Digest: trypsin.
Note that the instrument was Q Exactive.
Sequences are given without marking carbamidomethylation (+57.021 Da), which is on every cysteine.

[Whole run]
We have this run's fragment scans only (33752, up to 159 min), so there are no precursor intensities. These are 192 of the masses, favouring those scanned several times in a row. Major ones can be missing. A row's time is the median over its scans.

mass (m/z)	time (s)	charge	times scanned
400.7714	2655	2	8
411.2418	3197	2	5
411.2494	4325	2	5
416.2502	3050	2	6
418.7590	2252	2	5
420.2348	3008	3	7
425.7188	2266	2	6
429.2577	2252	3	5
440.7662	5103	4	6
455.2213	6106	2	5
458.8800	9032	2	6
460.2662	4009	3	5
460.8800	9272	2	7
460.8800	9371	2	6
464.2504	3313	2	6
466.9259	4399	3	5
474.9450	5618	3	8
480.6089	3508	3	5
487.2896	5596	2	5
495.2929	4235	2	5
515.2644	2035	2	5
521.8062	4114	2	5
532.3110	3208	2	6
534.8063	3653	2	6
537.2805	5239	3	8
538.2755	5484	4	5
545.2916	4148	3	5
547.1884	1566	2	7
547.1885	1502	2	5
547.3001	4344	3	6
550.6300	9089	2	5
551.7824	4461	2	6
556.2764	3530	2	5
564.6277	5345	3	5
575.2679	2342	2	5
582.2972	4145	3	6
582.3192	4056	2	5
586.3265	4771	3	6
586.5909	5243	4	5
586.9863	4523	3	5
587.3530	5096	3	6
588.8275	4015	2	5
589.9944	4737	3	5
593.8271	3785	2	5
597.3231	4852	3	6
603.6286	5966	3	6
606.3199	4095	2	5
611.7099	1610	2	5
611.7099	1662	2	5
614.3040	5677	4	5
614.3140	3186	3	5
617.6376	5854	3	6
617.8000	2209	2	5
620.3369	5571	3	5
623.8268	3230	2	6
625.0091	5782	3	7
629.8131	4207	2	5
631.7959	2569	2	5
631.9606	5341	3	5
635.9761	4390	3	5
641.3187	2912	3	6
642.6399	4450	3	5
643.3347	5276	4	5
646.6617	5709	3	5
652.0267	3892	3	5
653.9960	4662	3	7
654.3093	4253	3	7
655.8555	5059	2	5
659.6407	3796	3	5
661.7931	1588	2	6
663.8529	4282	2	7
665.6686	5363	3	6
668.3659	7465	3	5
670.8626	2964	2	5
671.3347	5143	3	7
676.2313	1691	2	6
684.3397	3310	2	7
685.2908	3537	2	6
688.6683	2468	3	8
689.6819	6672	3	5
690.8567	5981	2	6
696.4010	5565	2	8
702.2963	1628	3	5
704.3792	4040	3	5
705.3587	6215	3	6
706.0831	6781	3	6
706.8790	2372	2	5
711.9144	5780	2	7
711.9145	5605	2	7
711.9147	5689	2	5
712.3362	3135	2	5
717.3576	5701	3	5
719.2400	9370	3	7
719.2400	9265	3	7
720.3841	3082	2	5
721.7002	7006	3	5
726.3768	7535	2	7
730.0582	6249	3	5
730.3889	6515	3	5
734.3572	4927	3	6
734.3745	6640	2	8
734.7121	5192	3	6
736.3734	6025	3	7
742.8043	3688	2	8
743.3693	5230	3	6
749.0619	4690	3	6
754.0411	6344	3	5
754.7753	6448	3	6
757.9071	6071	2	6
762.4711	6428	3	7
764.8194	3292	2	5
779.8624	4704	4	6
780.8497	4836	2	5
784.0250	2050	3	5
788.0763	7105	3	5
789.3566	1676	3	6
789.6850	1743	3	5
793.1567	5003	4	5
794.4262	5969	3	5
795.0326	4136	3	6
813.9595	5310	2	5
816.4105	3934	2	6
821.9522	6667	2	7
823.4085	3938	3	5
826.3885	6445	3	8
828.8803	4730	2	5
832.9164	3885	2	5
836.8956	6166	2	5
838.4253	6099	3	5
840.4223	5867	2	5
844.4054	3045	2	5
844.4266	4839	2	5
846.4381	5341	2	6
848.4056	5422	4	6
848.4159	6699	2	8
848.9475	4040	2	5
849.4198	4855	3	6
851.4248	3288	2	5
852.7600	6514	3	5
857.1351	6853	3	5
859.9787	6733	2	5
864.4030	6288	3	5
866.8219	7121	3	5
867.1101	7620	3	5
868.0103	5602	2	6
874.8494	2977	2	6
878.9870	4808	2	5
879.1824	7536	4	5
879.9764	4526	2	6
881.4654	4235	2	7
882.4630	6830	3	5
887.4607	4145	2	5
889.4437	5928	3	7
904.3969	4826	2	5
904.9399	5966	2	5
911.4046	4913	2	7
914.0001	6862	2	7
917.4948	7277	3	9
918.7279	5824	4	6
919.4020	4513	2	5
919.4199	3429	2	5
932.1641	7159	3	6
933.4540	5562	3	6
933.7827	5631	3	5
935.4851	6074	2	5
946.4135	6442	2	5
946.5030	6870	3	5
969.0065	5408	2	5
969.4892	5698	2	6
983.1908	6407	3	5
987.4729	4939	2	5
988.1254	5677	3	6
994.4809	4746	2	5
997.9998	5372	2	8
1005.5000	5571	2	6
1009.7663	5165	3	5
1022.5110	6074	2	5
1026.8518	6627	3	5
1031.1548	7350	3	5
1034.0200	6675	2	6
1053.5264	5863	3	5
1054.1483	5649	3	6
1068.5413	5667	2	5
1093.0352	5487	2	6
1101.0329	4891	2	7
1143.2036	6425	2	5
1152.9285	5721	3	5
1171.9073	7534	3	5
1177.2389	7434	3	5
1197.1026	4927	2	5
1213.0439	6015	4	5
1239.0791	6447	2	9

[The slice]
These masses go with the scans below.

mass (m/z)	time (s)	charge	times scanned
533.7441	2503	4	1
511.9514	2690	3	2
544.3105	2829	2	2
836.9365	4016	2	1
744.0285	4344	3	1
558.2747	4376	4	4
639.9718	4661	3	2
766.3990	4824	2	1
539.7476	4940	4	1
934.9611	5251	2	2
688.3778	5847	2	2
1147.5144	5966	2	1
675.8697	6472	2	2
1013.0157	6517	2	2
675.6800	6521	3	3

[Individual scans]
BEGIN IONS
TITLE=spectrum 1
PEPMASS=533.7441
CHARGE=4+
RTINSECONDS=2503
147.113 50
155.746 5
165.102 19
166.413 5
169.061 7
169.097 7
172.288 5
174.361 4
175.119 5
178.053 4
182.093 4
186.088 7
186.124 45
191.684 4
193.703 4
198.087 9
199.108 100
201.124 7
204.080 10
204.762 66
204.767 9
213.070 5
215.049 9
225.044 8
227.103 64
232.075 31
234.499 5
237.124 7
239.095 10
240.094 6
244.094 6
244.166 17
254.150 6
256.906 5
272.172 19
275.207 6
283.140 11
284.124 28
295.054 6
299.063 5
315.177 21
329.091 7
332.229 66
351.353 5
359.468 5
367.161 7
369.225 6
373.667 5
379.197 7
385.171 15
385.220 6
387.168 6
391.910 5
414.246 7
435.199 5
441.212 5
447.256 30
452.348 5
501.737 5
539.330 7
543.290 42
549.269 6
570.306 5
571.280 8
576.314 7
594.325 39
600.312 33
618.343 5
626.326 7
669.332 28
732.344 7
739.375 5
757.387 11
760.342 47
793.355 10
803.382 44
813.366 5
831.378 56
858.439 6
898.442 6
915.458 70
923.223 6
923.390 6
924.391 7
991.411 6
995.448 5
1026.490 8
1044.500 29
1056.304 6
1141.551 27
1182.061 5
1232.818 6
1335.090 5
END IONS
Peaks accounted for: y(1) at 147.113, int(GK) at 186.124, int(PE-CO) at 199.108, int(CA-CO) at 204.080, int(PE) at 227.103, int(CA) at 232.075, y(2) at 275.207, int(PEG) at 284.124, b(3) at 315.177, y(3) at 332.229, y(6)++ at 379.197, int(PEGT) at 385.171, int(RVE) at 385.220, b(4) at 414.246, y(4) at 447.256, b(5) at 543.290, y(10)++ at 571.280, y(5)-H2O at 576.314, y(5) at 594.325, b(6) at 600.312, a(7) at 732.344, y(6)-H2O at 739.375, y(6) at 757.387, b(7) at 760.342, a(8) at 803.382, b(8)-H2O at 813.366, b(8) at 831.378, y(7) at 858.439, y(8) at 915.458, b(9) at 991.411, y(9)-H2O at 1026.490, y(9) at 1044.500, y(10) at 1141.551
Possible identities: {"GTRVEGCACPEGTYFDGKK": "99%"}

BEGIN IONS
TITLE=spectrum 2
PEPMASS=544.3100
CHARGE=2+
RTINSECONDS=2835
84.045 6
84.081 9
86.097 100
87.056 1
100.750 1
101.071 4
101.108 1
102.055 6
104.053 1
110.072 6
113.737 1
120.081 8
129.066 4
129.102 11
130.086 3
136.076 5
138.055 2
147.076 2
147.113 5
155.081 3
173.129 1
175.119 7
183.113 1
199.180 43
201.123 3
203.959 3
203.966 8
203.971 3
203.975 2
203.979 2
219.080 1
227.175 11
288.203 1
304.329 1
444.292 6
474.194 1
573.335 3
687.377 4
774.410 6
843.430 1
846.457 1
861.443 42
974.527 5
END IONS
Peaks accounted for: imm(E-H2O) at 84.045, imm(L/I) at 86.097, imm(N) at 87.056, imm(E) at 102.055, int(LS-CO) at 173.129, y(1) at 175.119, int(LS-H2O) at 183.113, a(2) at 199.180, int(LS) at 201.123, b(2) at 227.175, y(2) at 288.203, y(4) at 444.292, y(5) at 573.335, y(6) at 687.377, y(7) at 774.410, y(8)-H2O at 843.430, y(8) at 861.443, y(9) at 974.527
Possible identities: {"ILSSNEGVLR": "99%"}

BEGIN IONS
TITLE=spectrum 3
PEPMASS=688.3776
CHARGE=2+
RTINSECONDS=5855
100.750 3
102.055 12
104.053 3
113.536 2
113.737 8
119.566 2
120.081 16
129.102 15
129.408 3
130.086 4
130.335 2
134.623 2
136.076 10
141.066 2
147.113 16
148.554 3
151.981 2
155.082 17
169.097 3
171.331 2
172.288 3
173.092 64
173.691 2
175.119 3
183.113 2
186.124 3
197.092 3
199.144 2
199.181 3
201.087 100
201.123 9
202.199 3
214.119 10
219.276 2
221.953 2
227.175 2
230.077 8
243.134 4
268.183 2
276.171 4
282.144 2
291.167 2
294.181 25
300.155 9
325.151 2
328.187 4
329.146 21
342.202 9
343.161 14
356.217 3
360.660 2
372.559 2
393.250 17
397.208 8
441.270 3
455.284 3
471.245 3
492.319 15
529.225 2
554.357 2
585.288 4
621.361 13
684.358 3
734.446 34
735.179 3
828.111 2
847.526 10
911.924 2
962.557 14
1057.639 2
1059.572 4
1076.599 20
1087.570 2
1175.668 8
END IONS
Peaks accounted for: imm(E) at 102.055, imm(F) at 120.081, y(1)-H2O at 129.102, y(1)-NH3 at 130.086, y(1) at 147.113, a(2) at 173.092, int(VN-CO) at 186.124, int(VV) at 199.144, int(II-CO) at 199.181, b(2) at 201.087, int(VN) at 214.119, int(II) at 227.175, int(ND) at 230.077, int(IE) at 243.134, y(2)-H2O at 276.171, b(3)-H2O at 282.144, y(2) at 294.181, b(3) at 300.155, int(EVN-H2O) at 325.151, int(EVV) at 328.187, int(VND) at 329.146, int(DII) at 342.202, int(EVN) at 343.161, int(IIE) at 356.217, y(3) at 393.250, int(IEVV) at 441.270, int(IIEV) at 455.284, int(DIIE) at 471.245, y(4) at 492.319, b(5) at 529.225, y(5) at 621.361, y(6) at 734.446, y(7) at 847.526, y(8) at 962.557, y(9)-NH3 at 1059.572, y(9) at 1076.599, y(10) at 1175.668
Possible identities: {"AEVNDIIEVVFK": "99%"}

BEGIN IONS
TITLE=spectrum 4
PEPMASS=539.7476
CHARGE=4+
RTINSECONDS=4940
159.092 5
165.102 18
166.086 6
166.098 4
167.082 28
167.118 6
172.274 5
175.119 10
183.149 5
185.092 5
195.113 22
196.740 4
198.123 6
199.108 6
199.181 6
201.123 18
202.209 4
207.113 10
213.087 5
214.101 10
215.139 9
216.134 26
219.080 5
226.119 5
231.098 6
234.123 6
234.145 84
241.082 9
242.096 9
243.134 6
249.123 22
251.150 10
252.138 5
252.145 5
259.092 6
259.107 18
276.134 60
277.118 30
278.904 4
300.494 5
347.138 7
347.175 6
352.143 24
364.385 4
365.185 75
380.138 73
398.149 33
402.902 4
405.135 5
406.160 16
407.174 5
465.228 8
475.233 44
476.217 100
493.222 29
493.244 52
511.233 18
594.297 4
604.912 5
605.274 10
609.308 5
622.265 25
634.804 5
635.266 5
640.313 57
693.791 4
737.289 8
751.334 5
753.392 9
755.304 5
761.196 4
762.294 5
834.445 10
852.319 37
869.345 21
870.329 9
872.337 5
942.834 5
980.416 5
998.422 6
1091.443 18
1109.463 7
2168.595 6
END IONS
Peaks accounted for: nothing assigned
Possible identities: unidentified

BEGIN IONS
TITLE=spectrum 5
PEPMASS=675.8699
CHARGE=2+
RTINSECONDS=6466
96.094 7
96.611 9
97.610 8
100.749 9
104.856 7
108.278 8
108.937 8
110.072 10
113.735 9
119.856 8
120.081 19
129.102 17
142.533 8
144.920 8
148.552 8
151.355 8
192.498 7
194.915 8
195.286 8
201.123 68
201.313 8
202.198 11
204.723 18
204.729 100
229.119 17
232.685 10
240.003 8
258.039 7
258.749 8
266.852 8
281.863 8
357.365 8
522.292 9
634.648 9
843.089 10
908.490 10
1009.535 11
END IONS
Peaks accounted for: imm(F) at 120.081, y(1)-H2O at 129.102, a(2) at 201.123, b(2) at 229.119, y(4) at 522.292, y(7) at 908.490, y(8) at 1009.535
Possible identities: {"EVITSLWDFLK": "85%"}

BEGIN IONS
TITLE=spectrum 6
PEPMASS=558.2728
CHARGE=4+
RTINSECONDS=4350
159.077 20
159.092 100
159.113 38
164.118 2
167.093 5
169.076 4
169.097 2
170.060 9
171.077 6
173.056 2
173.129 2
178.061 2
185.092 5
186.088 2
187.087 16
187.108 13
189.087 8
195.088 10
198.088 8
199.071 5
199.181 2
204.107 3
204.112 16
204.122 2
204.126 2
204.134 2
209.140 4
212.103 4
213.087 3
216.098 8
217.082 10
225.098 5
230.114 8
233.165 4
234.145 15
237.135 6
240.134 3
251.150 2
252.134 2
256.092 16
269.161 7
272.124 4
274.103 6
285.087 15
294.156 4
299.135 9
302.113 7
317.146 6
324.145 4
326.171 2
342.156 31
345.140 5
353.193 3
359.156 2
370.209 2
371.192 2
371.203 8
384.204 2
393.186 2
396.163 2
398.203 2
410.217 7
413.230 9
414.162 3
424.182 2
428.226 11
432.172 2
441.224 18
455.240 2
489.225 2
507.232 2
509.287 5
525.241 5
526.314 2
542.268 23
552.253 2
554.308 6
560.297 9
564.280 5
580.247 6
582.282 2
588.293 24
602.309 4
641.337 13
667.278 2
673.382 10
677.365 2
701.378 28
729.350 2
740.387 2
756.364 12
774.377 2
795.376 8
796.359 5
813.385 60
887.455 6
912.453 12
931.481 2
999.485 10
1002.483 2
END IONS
Peaks accounted for: int(TG) at 159.077, imm(W) at 159.092, int(SV-CO) at 159.113, int(GH-CO) at 167.093, int(SV-H2O) at 169.097, int(GD) at 173.056, b(2)-H2O at 187.087, int(SV) at 187.108, int(DT-CO) at 189.087, int(GH) at 195.088, int(GAS-H2O) at 198.088, int(DT-H2O) at 199.071, int(HV-CO) at 209.140, int(TGA-H2O) at 212.103, int(GAS) at 216.098, int(DT) at 217.082, int(HS) at 225.098, int(TGA) at 230.114, y(2) at 234.145, int(HV) at 237.135, int(DTG-H2O) at 256.092, int(VGD) at 272.124, int(DTG) at 274.103, int(GHV) at 294.156, int(WD) at 302.113, int(TGAS) at 317.146, b(3)-H2O at 324.145, b(3) at 342.156, int(DTGA) at 345.140, y(3)-H2O at 353.193, int(SVGD) at 359.156, int(VGDV) at 371.192, y(3) at 371.203, int(HVF) at 384.204, int(NGHS) at 396.163, y(4)-H2O at 410.217, a(4) at 413.230, y(4) at 428.226, b(4) at 441.224, y(5)-NH3 at 525.241, y(5) at 542.268, a(5) at 560.297, y(12)++ at 564.280, b(5) at 588.293, y(6) at 641.337, a(6) at 673.382, b(6) at 701.378, y(7) at 756.364, b(15)++ at 795.376, y(8)-NH3 at 796.359, y(8) at 813.385, b(7) at 887.455, y(9) at 912.453, y(10) at 999.485, b(8) at 1002.483
Possible identities: {"FGHVFLWDTGASVGDVNGHSK": "99%"}

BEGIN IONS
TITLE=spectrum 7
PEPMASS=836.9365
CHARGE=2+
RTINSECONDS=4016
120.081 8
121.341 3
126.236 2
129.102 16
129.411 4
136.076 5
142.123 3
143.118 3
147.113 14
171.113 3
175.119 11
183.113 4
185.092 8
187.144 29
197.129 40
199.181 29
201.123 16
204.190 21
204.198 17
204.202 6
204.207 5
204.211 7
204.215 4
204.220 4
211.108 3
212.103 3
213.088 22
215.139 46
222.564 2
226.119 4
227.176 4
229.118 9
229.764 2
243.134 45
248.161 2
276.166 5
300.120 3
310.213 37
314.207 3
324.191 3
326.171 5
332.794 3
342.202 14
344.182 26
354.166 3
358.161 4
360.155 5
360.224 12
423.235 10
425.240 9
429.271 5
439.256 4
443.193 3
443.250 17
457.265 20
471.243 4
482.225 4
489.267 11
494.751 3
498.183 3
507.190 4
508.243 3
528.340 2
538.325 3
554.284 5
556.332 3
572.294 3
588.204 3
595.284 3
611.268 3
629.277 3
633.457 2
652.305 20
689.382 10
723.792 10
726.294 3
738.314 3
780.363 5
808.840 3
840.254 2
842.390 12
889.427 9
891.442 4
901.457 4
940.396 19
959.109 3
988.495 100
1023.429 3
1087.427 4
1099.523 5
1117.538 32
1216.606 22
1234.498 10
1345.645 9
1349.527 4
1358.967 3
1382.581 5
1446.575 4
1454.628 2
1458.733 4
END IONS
Peaks accounted for: y(1)-H2O at 129.102, y(1) at 147.113, int(SI-H2O) at 183.113, int(PS) at 185.092, a(2) at 187.144, b(2)-H2O at 197.129, int(SI) at 201.123, int(EV-H2O) at 211.108, b(2) at 215.139, int(EV) at 229.118, int(LE) at 243.134, int(PSD) at 300.120, b(3)-H2O at 310.213, int(LEV-H2O) at 324.191, int(VEP) at 326.171, int(LEV) at 342.202, int(TLE) at 344.182, int(EVE) at 358.161, y(3) at 360.224, a(4) at 429.271, b(4)-H2O at 439.256, int(TLEV) at 443.250, b(4) at 457.265, int(LEVE) at 471.243, y(4) at 489.267, y(9)++ at 494.751, a(5) at 528.340, b(5)-H2O at 538.325, b(5) at 556.332, int(PSDSIE) at 629.277, y(6) at 689.382, y(8) at 891.442, y(9) at 988.495, y(10)-H2O at 1099.523, y(10) at 1117.538, y(11) at 1216.606, y(12) at 1345.645, y(13) at 1458.733
Possible identities: {"ITLEVEPSDSIENVK": "99%"}

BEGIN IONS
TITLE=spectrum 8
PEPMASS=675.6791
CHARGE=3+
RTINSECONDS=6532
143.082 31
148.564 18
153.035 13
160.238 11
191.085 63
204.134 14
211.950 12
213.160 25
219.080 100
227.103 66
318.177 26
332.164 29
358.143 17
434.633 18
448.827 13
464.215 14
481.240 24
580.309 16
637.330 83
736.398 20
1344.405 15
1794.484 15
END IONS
Peaks accounted for: a(2) at 191.085, y(2) at 204.134, int(IV) at 213.160, b(2) at 219.080, int(PE) at 227.103, y(3) at 318.177, b(3) at 332.164, int(PEM) at 358.143, y(4)-NH3 at 464.215, y(4) at 481.240, y(5) at 580.309, y(6) at 637.330, y(7) at 736.398
Possible identities: {"SMIVLPEMIGSMVGVYNGK": "90%"}

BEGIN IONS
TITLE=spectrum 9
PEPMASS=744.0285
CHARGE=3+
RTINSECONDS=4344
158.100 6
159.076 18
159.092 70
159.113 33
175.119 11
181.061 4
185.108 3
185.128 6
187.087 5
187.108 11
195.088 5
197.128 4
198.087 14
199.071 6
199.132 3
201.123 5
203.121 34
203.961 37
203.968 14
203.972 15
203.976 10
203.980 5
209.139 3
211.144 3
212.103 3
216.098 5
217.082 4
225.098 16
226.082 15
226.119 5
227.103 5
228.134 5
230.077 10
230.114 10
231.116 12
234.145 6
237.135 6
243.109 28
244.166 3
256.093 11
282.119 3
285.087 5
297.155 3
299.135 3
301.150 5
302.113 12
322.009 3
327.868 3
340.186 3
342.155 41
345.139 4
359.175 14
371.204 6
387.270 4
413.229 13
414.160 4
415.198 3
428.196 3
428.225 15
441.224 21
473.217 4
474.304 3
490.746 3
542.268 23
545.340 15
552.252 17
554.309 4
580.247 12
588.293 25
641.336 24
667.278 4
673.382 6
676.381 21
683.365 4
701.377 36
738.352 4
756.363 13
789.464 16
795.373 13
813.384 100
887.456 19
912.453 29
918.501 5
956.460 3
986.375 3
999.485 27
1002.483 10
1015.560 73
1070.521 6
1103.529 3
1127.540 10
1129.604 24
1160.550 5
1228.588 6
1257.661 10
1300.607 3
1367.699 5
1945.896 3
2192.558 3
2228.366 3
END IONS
Same neutral mass as scan 6, at another charge and at about the same time. Recurring here: that scan's y(3), y(4), y(5), y(6), y(7), y(8), y(9) and y(10).
Peaks accounted for: int(TG) at 159.076, imm(W) at 159.092, int(SV-CO) at 159.113, b(2)-H2O at 187.087, int(SV) at 187.108, int(GH) at 195.088, int(GAS-H2O) at 198.087, int(DT-H2O) at 199.071, int(HV-CO) at 209.139, int(TGA-H2O) at 212.103, int(GAS) at 216.098, int(DT) at 217.082, int(HS) at 225.098, int(TGA) at 230.114, y(2) at 234.145, int(HV) at 237.135, int(GHS) at 282.119, int(WD) at 302.113, b(3) at 342.155, int(DTGA) at 345.139, y(3) at 371.204, a(4) at 413.229, int(LWD) at 415.198, y(4) at 428.225, b(4) at 441.224, y(5) at 542.268, b(5) at 588.293, y(6) at 641.336, a(6) at 673.382, b(6)-H2O at 683.365, b(6) at 701.377, precursor-NH3+++ at 738.352, y(7) at 756.363, b(15)++ at 795.373, y(8) at 813.384, b(7) at 887.456, y(9) at 912.453, y(10) at 999.485, b(8) at 1002.483, y(11) at 1070.521, b(9) at 1103.529, y(12) at 1127.540, b(10) at 1160.550, y(13) at 1228.588, b(12)-H2O at 1300.607
Possible identities: {"FGHVFLWDTGASVGDVNGHSK": "99%"}

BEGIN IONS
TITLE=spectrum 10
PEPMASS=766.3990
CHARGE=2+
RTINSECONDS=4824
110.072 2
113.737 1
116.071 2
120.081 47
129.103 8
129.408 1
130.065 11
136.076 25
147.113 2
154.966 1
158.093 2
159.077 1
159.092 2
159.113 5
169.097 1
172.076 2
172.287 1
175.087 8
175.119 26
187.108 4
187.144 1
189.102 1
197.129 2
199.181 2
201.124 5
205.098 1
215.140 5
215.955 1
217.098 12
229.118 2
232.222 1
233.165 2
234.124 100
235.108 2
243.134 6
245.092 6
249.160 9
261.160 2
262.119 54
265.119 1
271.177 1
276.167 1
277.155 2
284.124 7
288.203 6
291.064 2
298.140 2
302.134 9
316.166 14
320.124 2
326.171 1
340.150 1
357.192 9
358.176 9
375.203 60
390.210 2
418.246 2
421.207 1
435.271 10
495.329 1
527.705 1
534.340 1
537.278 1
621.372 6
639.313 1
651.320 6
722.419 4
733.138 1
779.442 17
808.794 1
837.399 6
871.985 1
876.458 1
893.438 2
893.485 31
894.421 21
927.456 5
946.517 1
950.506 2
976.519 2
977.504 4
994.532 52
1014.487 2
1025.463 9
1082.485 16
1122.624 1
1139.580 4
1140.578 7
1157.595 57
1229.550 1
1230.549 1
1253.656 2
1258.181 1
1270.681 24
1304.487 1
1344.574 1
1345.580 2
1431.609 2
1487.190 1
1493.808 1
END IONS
Peaks accounted for: imm(F) at 120.081, imm(Y) at 136.076, y(1)-NH3 at 158.093, int(GT) at 159.077, int(SV-CO) at 159.113, int(SV-H2O) at 169.097, y(1) at 175.119, int(SV) at 187.108, int(FL-CO) at 233.165, a(2) at 234.124, b(2)-NH3 at 245.092, int(LY-CO) at 249.160, int(FL) at 261.160, b(2) at 262.119, int(YT) at 265.119, y(2)-NH3 at 271.177, int(LY) at 277.155, y(2) at 288.203, b(3)-H2O at 357.192, b(3)-NH3 at 358.176, b(3) at 375.203, y(3)-NH3 at 418.246, y(3) at 435.271, y(4) at 534.340, y(5) at 621.372, b(5) at 639.313, y(6) at 722.419, y(7) at 779.442, y(8)-NH3 at 876.458, y(8) at 893.485, y(9)-H2O at 976.519, y(9)-NH3 at 977.504, y(9) at 994.532, y(10)-H2O at 1139.580, y(10)-NH3 at 1140.578, y(10) at 1157.595, y(11)-NH3 at 1253.656, y(11) at 1270.681
Possible identities: {"NFLYTNGTSVFIR": "99%"}

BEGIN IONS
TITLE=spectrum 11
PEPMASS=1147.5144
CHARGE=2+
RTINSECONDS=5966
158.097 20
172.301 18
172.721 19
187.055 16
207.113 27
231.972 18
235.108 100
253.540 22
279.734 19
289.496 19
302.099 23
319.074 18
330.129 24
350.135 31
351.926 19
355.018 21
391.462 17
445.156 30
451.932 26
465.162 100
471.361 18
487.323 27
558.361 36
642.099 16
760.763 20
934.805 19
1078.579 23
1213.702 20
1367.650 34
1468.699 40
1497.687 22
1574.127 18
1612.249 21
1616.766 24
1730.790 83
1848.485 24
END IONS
Peaks accounted for: a(2) at 207.113, b(2) at 235.108, int(ADD) at 302.099, int(DDV) at 330.129, b(3) at 350.135, int(DDVD) at 445.156, b(4) at 465.162, y(4) at 487.323, y(5) at 558.361, y(9) at 1078.579, y(11) at 1367.650, y(12) at 1468.699, y(14) at 1730.790
Possible identities: {"YADDVDFTCELDEYAQLVK": "99%"}

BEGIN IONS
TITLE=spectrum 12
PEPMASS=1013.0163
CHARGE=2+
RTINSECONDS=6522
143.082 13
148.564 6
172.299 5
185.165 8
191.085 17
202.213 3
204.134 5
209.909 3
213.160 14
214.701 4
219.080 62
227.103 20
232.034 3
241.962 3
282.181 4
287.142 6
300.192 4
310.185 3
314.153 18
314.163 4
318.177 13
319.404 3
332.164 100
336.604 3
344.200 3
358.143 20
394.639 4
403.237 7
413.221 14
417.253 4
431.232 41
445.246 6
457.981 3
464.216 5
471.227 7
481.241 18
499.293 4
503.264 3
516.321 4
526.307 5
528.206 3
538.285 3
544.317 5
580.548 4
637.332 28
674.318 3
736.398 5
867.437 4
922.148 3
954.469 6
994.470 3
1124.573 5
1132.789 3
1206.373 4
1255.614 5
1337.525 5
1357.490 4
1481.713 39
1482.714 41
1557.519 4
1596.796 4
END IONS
The same neutral mass as scan 8, at another charge and at about the same time. Recurring here: that scan's b(2), b(3), y(2), y(3), y(4), y(6) and y(7).
Peaks accounted for: int(IV-CO) at 185.165, a(2) at 191.085, y(2) at 204.134, int(IV) at 213.160, b(2) at 219.080, int(PE) at 227.103, b(3)-H2O at 314.153, y(3) at 318.177, b(3) at 332.164, int(MIV) at 344.200, int(PEM) at 358.143, a(4) at 403.237, b(4)-H2O at 413.221, b(4) at 431.232, y(4)-NH3 at 464.216, int(LPEM) at 471.227, y(4) at 481.241, a(5) at 516.321, b(5)-H2O at 526.307, b(5) at 544.317, y(6) at 637.332, y(7) at 736.398, y(8) at 867.437, y(9) at 954.469, y(10)-NH3 at 994.470, y(11) at 1124.573, y(12) at 1255.614, y(14) at 1481.713, y(14) 13C at 1482.714
Possible identities: {"SMIVLPEMIGSMVGVYNGK": "99%"}

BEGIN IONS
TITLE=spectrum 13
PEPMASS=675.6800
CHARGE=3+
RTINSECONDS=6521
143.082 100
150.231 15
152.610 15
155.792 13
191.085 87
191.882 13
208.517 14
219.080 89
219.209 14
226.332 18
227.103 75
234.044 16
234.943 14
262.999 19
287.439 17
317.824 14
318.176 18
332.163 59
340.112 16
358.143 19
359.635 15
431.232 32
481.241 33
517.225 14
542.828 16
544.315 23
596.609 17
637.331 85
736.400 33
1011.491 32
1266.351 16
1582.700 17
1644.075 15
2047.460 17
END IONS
The same neutral mass as scan 12, at another charge and at about the same time. Recurring here: that scan's b(2), b(3), b(4), b(5), y(3), y(4), y(6) and y(7).
Peaks accounted for: a(2) at 191.085, b(2) at 219.080, int(PE) at 227.103, y(3) at 318.176, b(3) at 332.163, int(PEM) at 358.143, b(4) at 431.232, y(4) at 481.241, b(5) at 544.315, y(6) at 637.331, y(7) at 736.400, y(10) at 1011.491
Possible identities: {"SMIVLPEMIGSMVGVYNGK": "99%"}

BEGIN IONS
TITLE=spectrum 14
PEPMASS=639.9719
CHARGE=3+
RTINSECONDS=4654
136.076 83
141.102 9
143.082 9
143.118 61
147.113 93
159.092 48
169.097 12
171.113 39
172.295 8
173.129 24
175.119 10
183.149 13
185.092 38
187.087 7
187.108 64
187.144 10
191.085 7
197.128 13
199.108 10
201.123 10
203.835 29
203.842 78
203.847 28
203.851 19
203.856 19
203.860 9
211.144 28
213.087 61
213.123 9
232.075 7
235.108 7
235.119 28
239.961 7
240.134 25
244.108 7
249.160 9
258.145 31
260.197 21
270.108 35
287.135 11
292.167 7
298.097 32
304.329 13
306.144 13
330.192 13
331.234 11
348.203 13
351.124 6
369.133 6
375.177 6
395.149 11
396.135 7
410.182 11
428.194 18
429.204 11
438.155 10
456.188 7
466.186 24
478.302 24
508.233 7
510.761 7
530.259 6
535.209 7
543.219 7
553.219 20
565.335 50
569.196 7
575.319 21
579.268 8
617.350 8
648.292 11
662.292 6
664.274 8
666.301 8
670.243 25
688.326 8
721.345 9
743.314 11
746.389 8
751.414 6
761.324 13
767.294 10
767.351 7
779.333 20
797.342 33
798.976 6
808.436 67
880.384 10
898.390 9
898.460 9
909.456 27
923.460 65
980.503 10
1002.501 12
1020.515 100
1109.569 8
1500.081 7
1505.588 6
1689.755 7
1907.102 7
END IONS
Peaks accounted for: y(1) at 147.113, imm(W) at 159.092, a(2) at 183.149, b(2) at 211.144, y(2) at 260.197, int(PDG) at 270.108, int(SFA) at 306.144, b(3)-H2O at 330.192, y(3) at 331.234, b(3) at 348.203, int(HCA) at 369.133, int(PHC) at 395.149, int(PDGW) at 456.188, int(PHCA) at 466.186, y(4) at 478.302, b(4) at 508.233, y(9)++ at 510.761, int(PDGWS) at 543.219, int(PHCAS) at 553.219, y(5) at 565.335, b(5) at 579.268, b(6)-H2O at 648.292, b(6) at 666.301, y(6) at 751.414, b(7)-H2O at 779.333, b(7) at 797.342, y(7) at 808.436, b(8)-H2O at 880.384, b(8) at 898.390, y(8) at 923.460, y(9)-H2O at 1002.501, y(9) at 1020.515, y(15)-H2O at 1689.755
Possible identities: {"LPHCASMTPDGWSFALK": "99%"}

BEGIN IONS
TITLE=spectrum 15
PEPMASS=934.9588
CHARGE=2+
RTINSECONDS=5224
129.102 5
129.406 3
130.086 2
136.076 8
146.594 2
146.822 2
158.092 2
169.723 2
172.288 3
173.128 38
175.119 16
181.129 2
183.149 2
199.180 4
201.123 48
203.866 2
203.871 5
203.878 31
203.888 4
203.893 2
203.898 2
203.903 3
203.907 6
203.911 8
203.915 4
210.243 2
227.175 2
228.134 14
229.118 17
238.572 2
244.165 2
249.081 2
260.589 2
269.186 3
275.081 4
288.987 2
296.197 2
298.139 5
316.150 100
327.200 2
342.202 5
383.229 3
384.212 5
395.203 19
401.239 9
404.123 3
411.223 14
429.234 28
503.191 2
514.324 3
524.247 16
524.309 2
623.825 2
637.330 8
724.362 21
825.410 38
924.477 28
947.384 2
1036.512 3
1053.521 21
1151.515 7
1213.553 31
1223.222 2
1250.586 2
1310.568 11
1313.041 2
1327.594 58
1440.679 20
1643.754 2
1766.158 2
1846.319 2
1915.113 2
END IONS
Peaks accounted for: imm(Y) at 136.076, y(1)-NH3 at 158.092, a(2) at 173.128, y(1) at 175.119, int(LL-CO) at 199.180, b(2) at 201.123, int(LL) at 227.175, int(LD) at 229.118, int(NC) at 275.081, b(3)-H2O at 298.139, b(3) at 316.150, int(LDL) at 342.202, y(3) at 395.203, a(4) at 401.239, int(NCE) at 404.123, b(4)-H2O at 411.223, b(4) at 429.234, int(NCEV) at 503.191, y(4) at 524.247, b(5)-H2O at 524.309, y(5) at 637.330, y(6) at 724.362, y(7) at 825.410, y(8) at 924.477, y(9) at 1053.521, y(10) at 1213.553, y(11)-NH3 at 1310.568, y(11) at 1327.594, y(12) at 1440.679
Possible identities: {"SLDLLNCEVTSIEGYR": "99%"}
Probable co-eluting peptide: VQVMYVWIDGTGESMR, charge 2, m/z 935.95; its peaks: b(2) at 228.134, b(3) at 327.200, y(10) at 1151.515, y(11) at 1250.586, y(14) at 1643.754

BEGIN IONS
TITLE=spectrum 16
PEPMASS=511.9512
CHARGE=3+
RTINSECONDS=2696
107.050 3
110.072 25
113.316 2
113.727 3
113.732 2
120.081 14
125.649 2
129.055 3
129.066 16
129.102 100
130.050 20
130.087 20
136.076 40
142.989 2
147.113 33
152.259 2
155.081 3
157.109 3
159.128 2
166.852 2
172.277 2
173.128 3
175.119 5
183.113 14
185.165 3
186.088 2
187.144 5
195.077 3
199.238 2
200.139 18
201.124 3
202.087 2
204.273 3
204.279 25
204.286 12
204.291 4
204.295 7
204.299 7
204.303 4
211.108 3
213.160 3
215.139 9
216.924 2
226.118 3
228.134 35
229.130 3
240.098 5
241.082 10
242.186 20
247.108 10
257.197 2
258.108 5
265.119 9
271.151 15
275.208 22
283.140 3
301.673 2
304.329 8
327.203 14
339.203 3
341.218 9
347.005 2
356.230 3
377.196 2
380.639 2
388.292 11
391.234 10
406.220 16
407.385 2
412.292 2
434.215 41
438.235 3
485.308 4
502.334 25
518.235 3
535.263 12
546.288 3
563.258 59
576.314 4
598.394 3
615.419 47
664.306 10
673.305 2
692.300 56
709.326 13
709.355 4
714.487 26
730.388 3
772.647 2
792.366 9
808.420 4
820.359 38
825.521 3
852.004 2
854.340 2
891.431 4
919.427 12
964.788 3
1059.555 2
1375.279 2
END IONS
Peaks accounted for: y(1)-H2O at 129.102, y(1)-NH3 at 130.087, imm(Y) at 136.076, y(1) at 147.113, int(VI-CO) at 185.165, int(QV-CO) at 200.139, int(VI) at 213.160, int(QV) at 228.134, int(EQ-H2O) at 240.098, int(LK) at 242.186, y(2)-H2O at 257.197, int(EQ) at 258.108, b(2) at 271.151, y(2) at 275.208, int(VIN) at 327.203, int(QVI) at 341.218, int(NLK) at 356.230, y(3) at 388.292, a(3) at 406.220, b(3) at 434.215, y(4)-NH3 at 485.308, y(4) at 502.334, a(4) at 535.263, b(4) at 563.258, y(5)-NH3 at 598.394, y(5) at 615.419, a(5) at 664.306, b(5) at 692.300, y(6) at 714.487, a(6) at 792.366, b(6) at 820.359, y(7)-NH3 at 825.521, a(7) at 891.431, b(7) at 919.427
Possible identities: {"RNYEEQVINLKK": "99%"}

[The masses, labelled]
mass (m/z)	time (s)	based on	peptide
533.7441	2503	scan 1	GTRVEGCACPEGTYFDGKK
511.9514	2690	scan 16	RNYEEQVINLKK
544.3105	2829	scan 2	ILSSNEGVLR
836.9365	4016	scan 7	ITLEVEPSDSIENVK
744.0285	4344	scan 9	FGHVFLWDTGASVGDVNGHSK
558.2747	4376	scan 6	FGHVFLWDTGASVGDVNGHSK
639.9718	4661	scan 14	LPHCASMTPDGWSFALK
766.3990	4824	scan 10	NFLYTNGTSVFIR
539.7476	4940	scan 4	not assigned
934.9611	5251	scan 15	SLDLLNCEVTSIEGYR
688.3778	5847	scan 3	AEVNDIIEVVFK
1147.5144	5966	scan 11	YADDVDFTCELDEYAQLVK
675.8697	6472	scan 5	EVITSLWDFLK
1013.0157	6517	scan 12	SMIVLPEMIGSMVGVYNGK
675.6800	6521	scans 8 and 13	SMIVLPEMIGSMVGVYNGK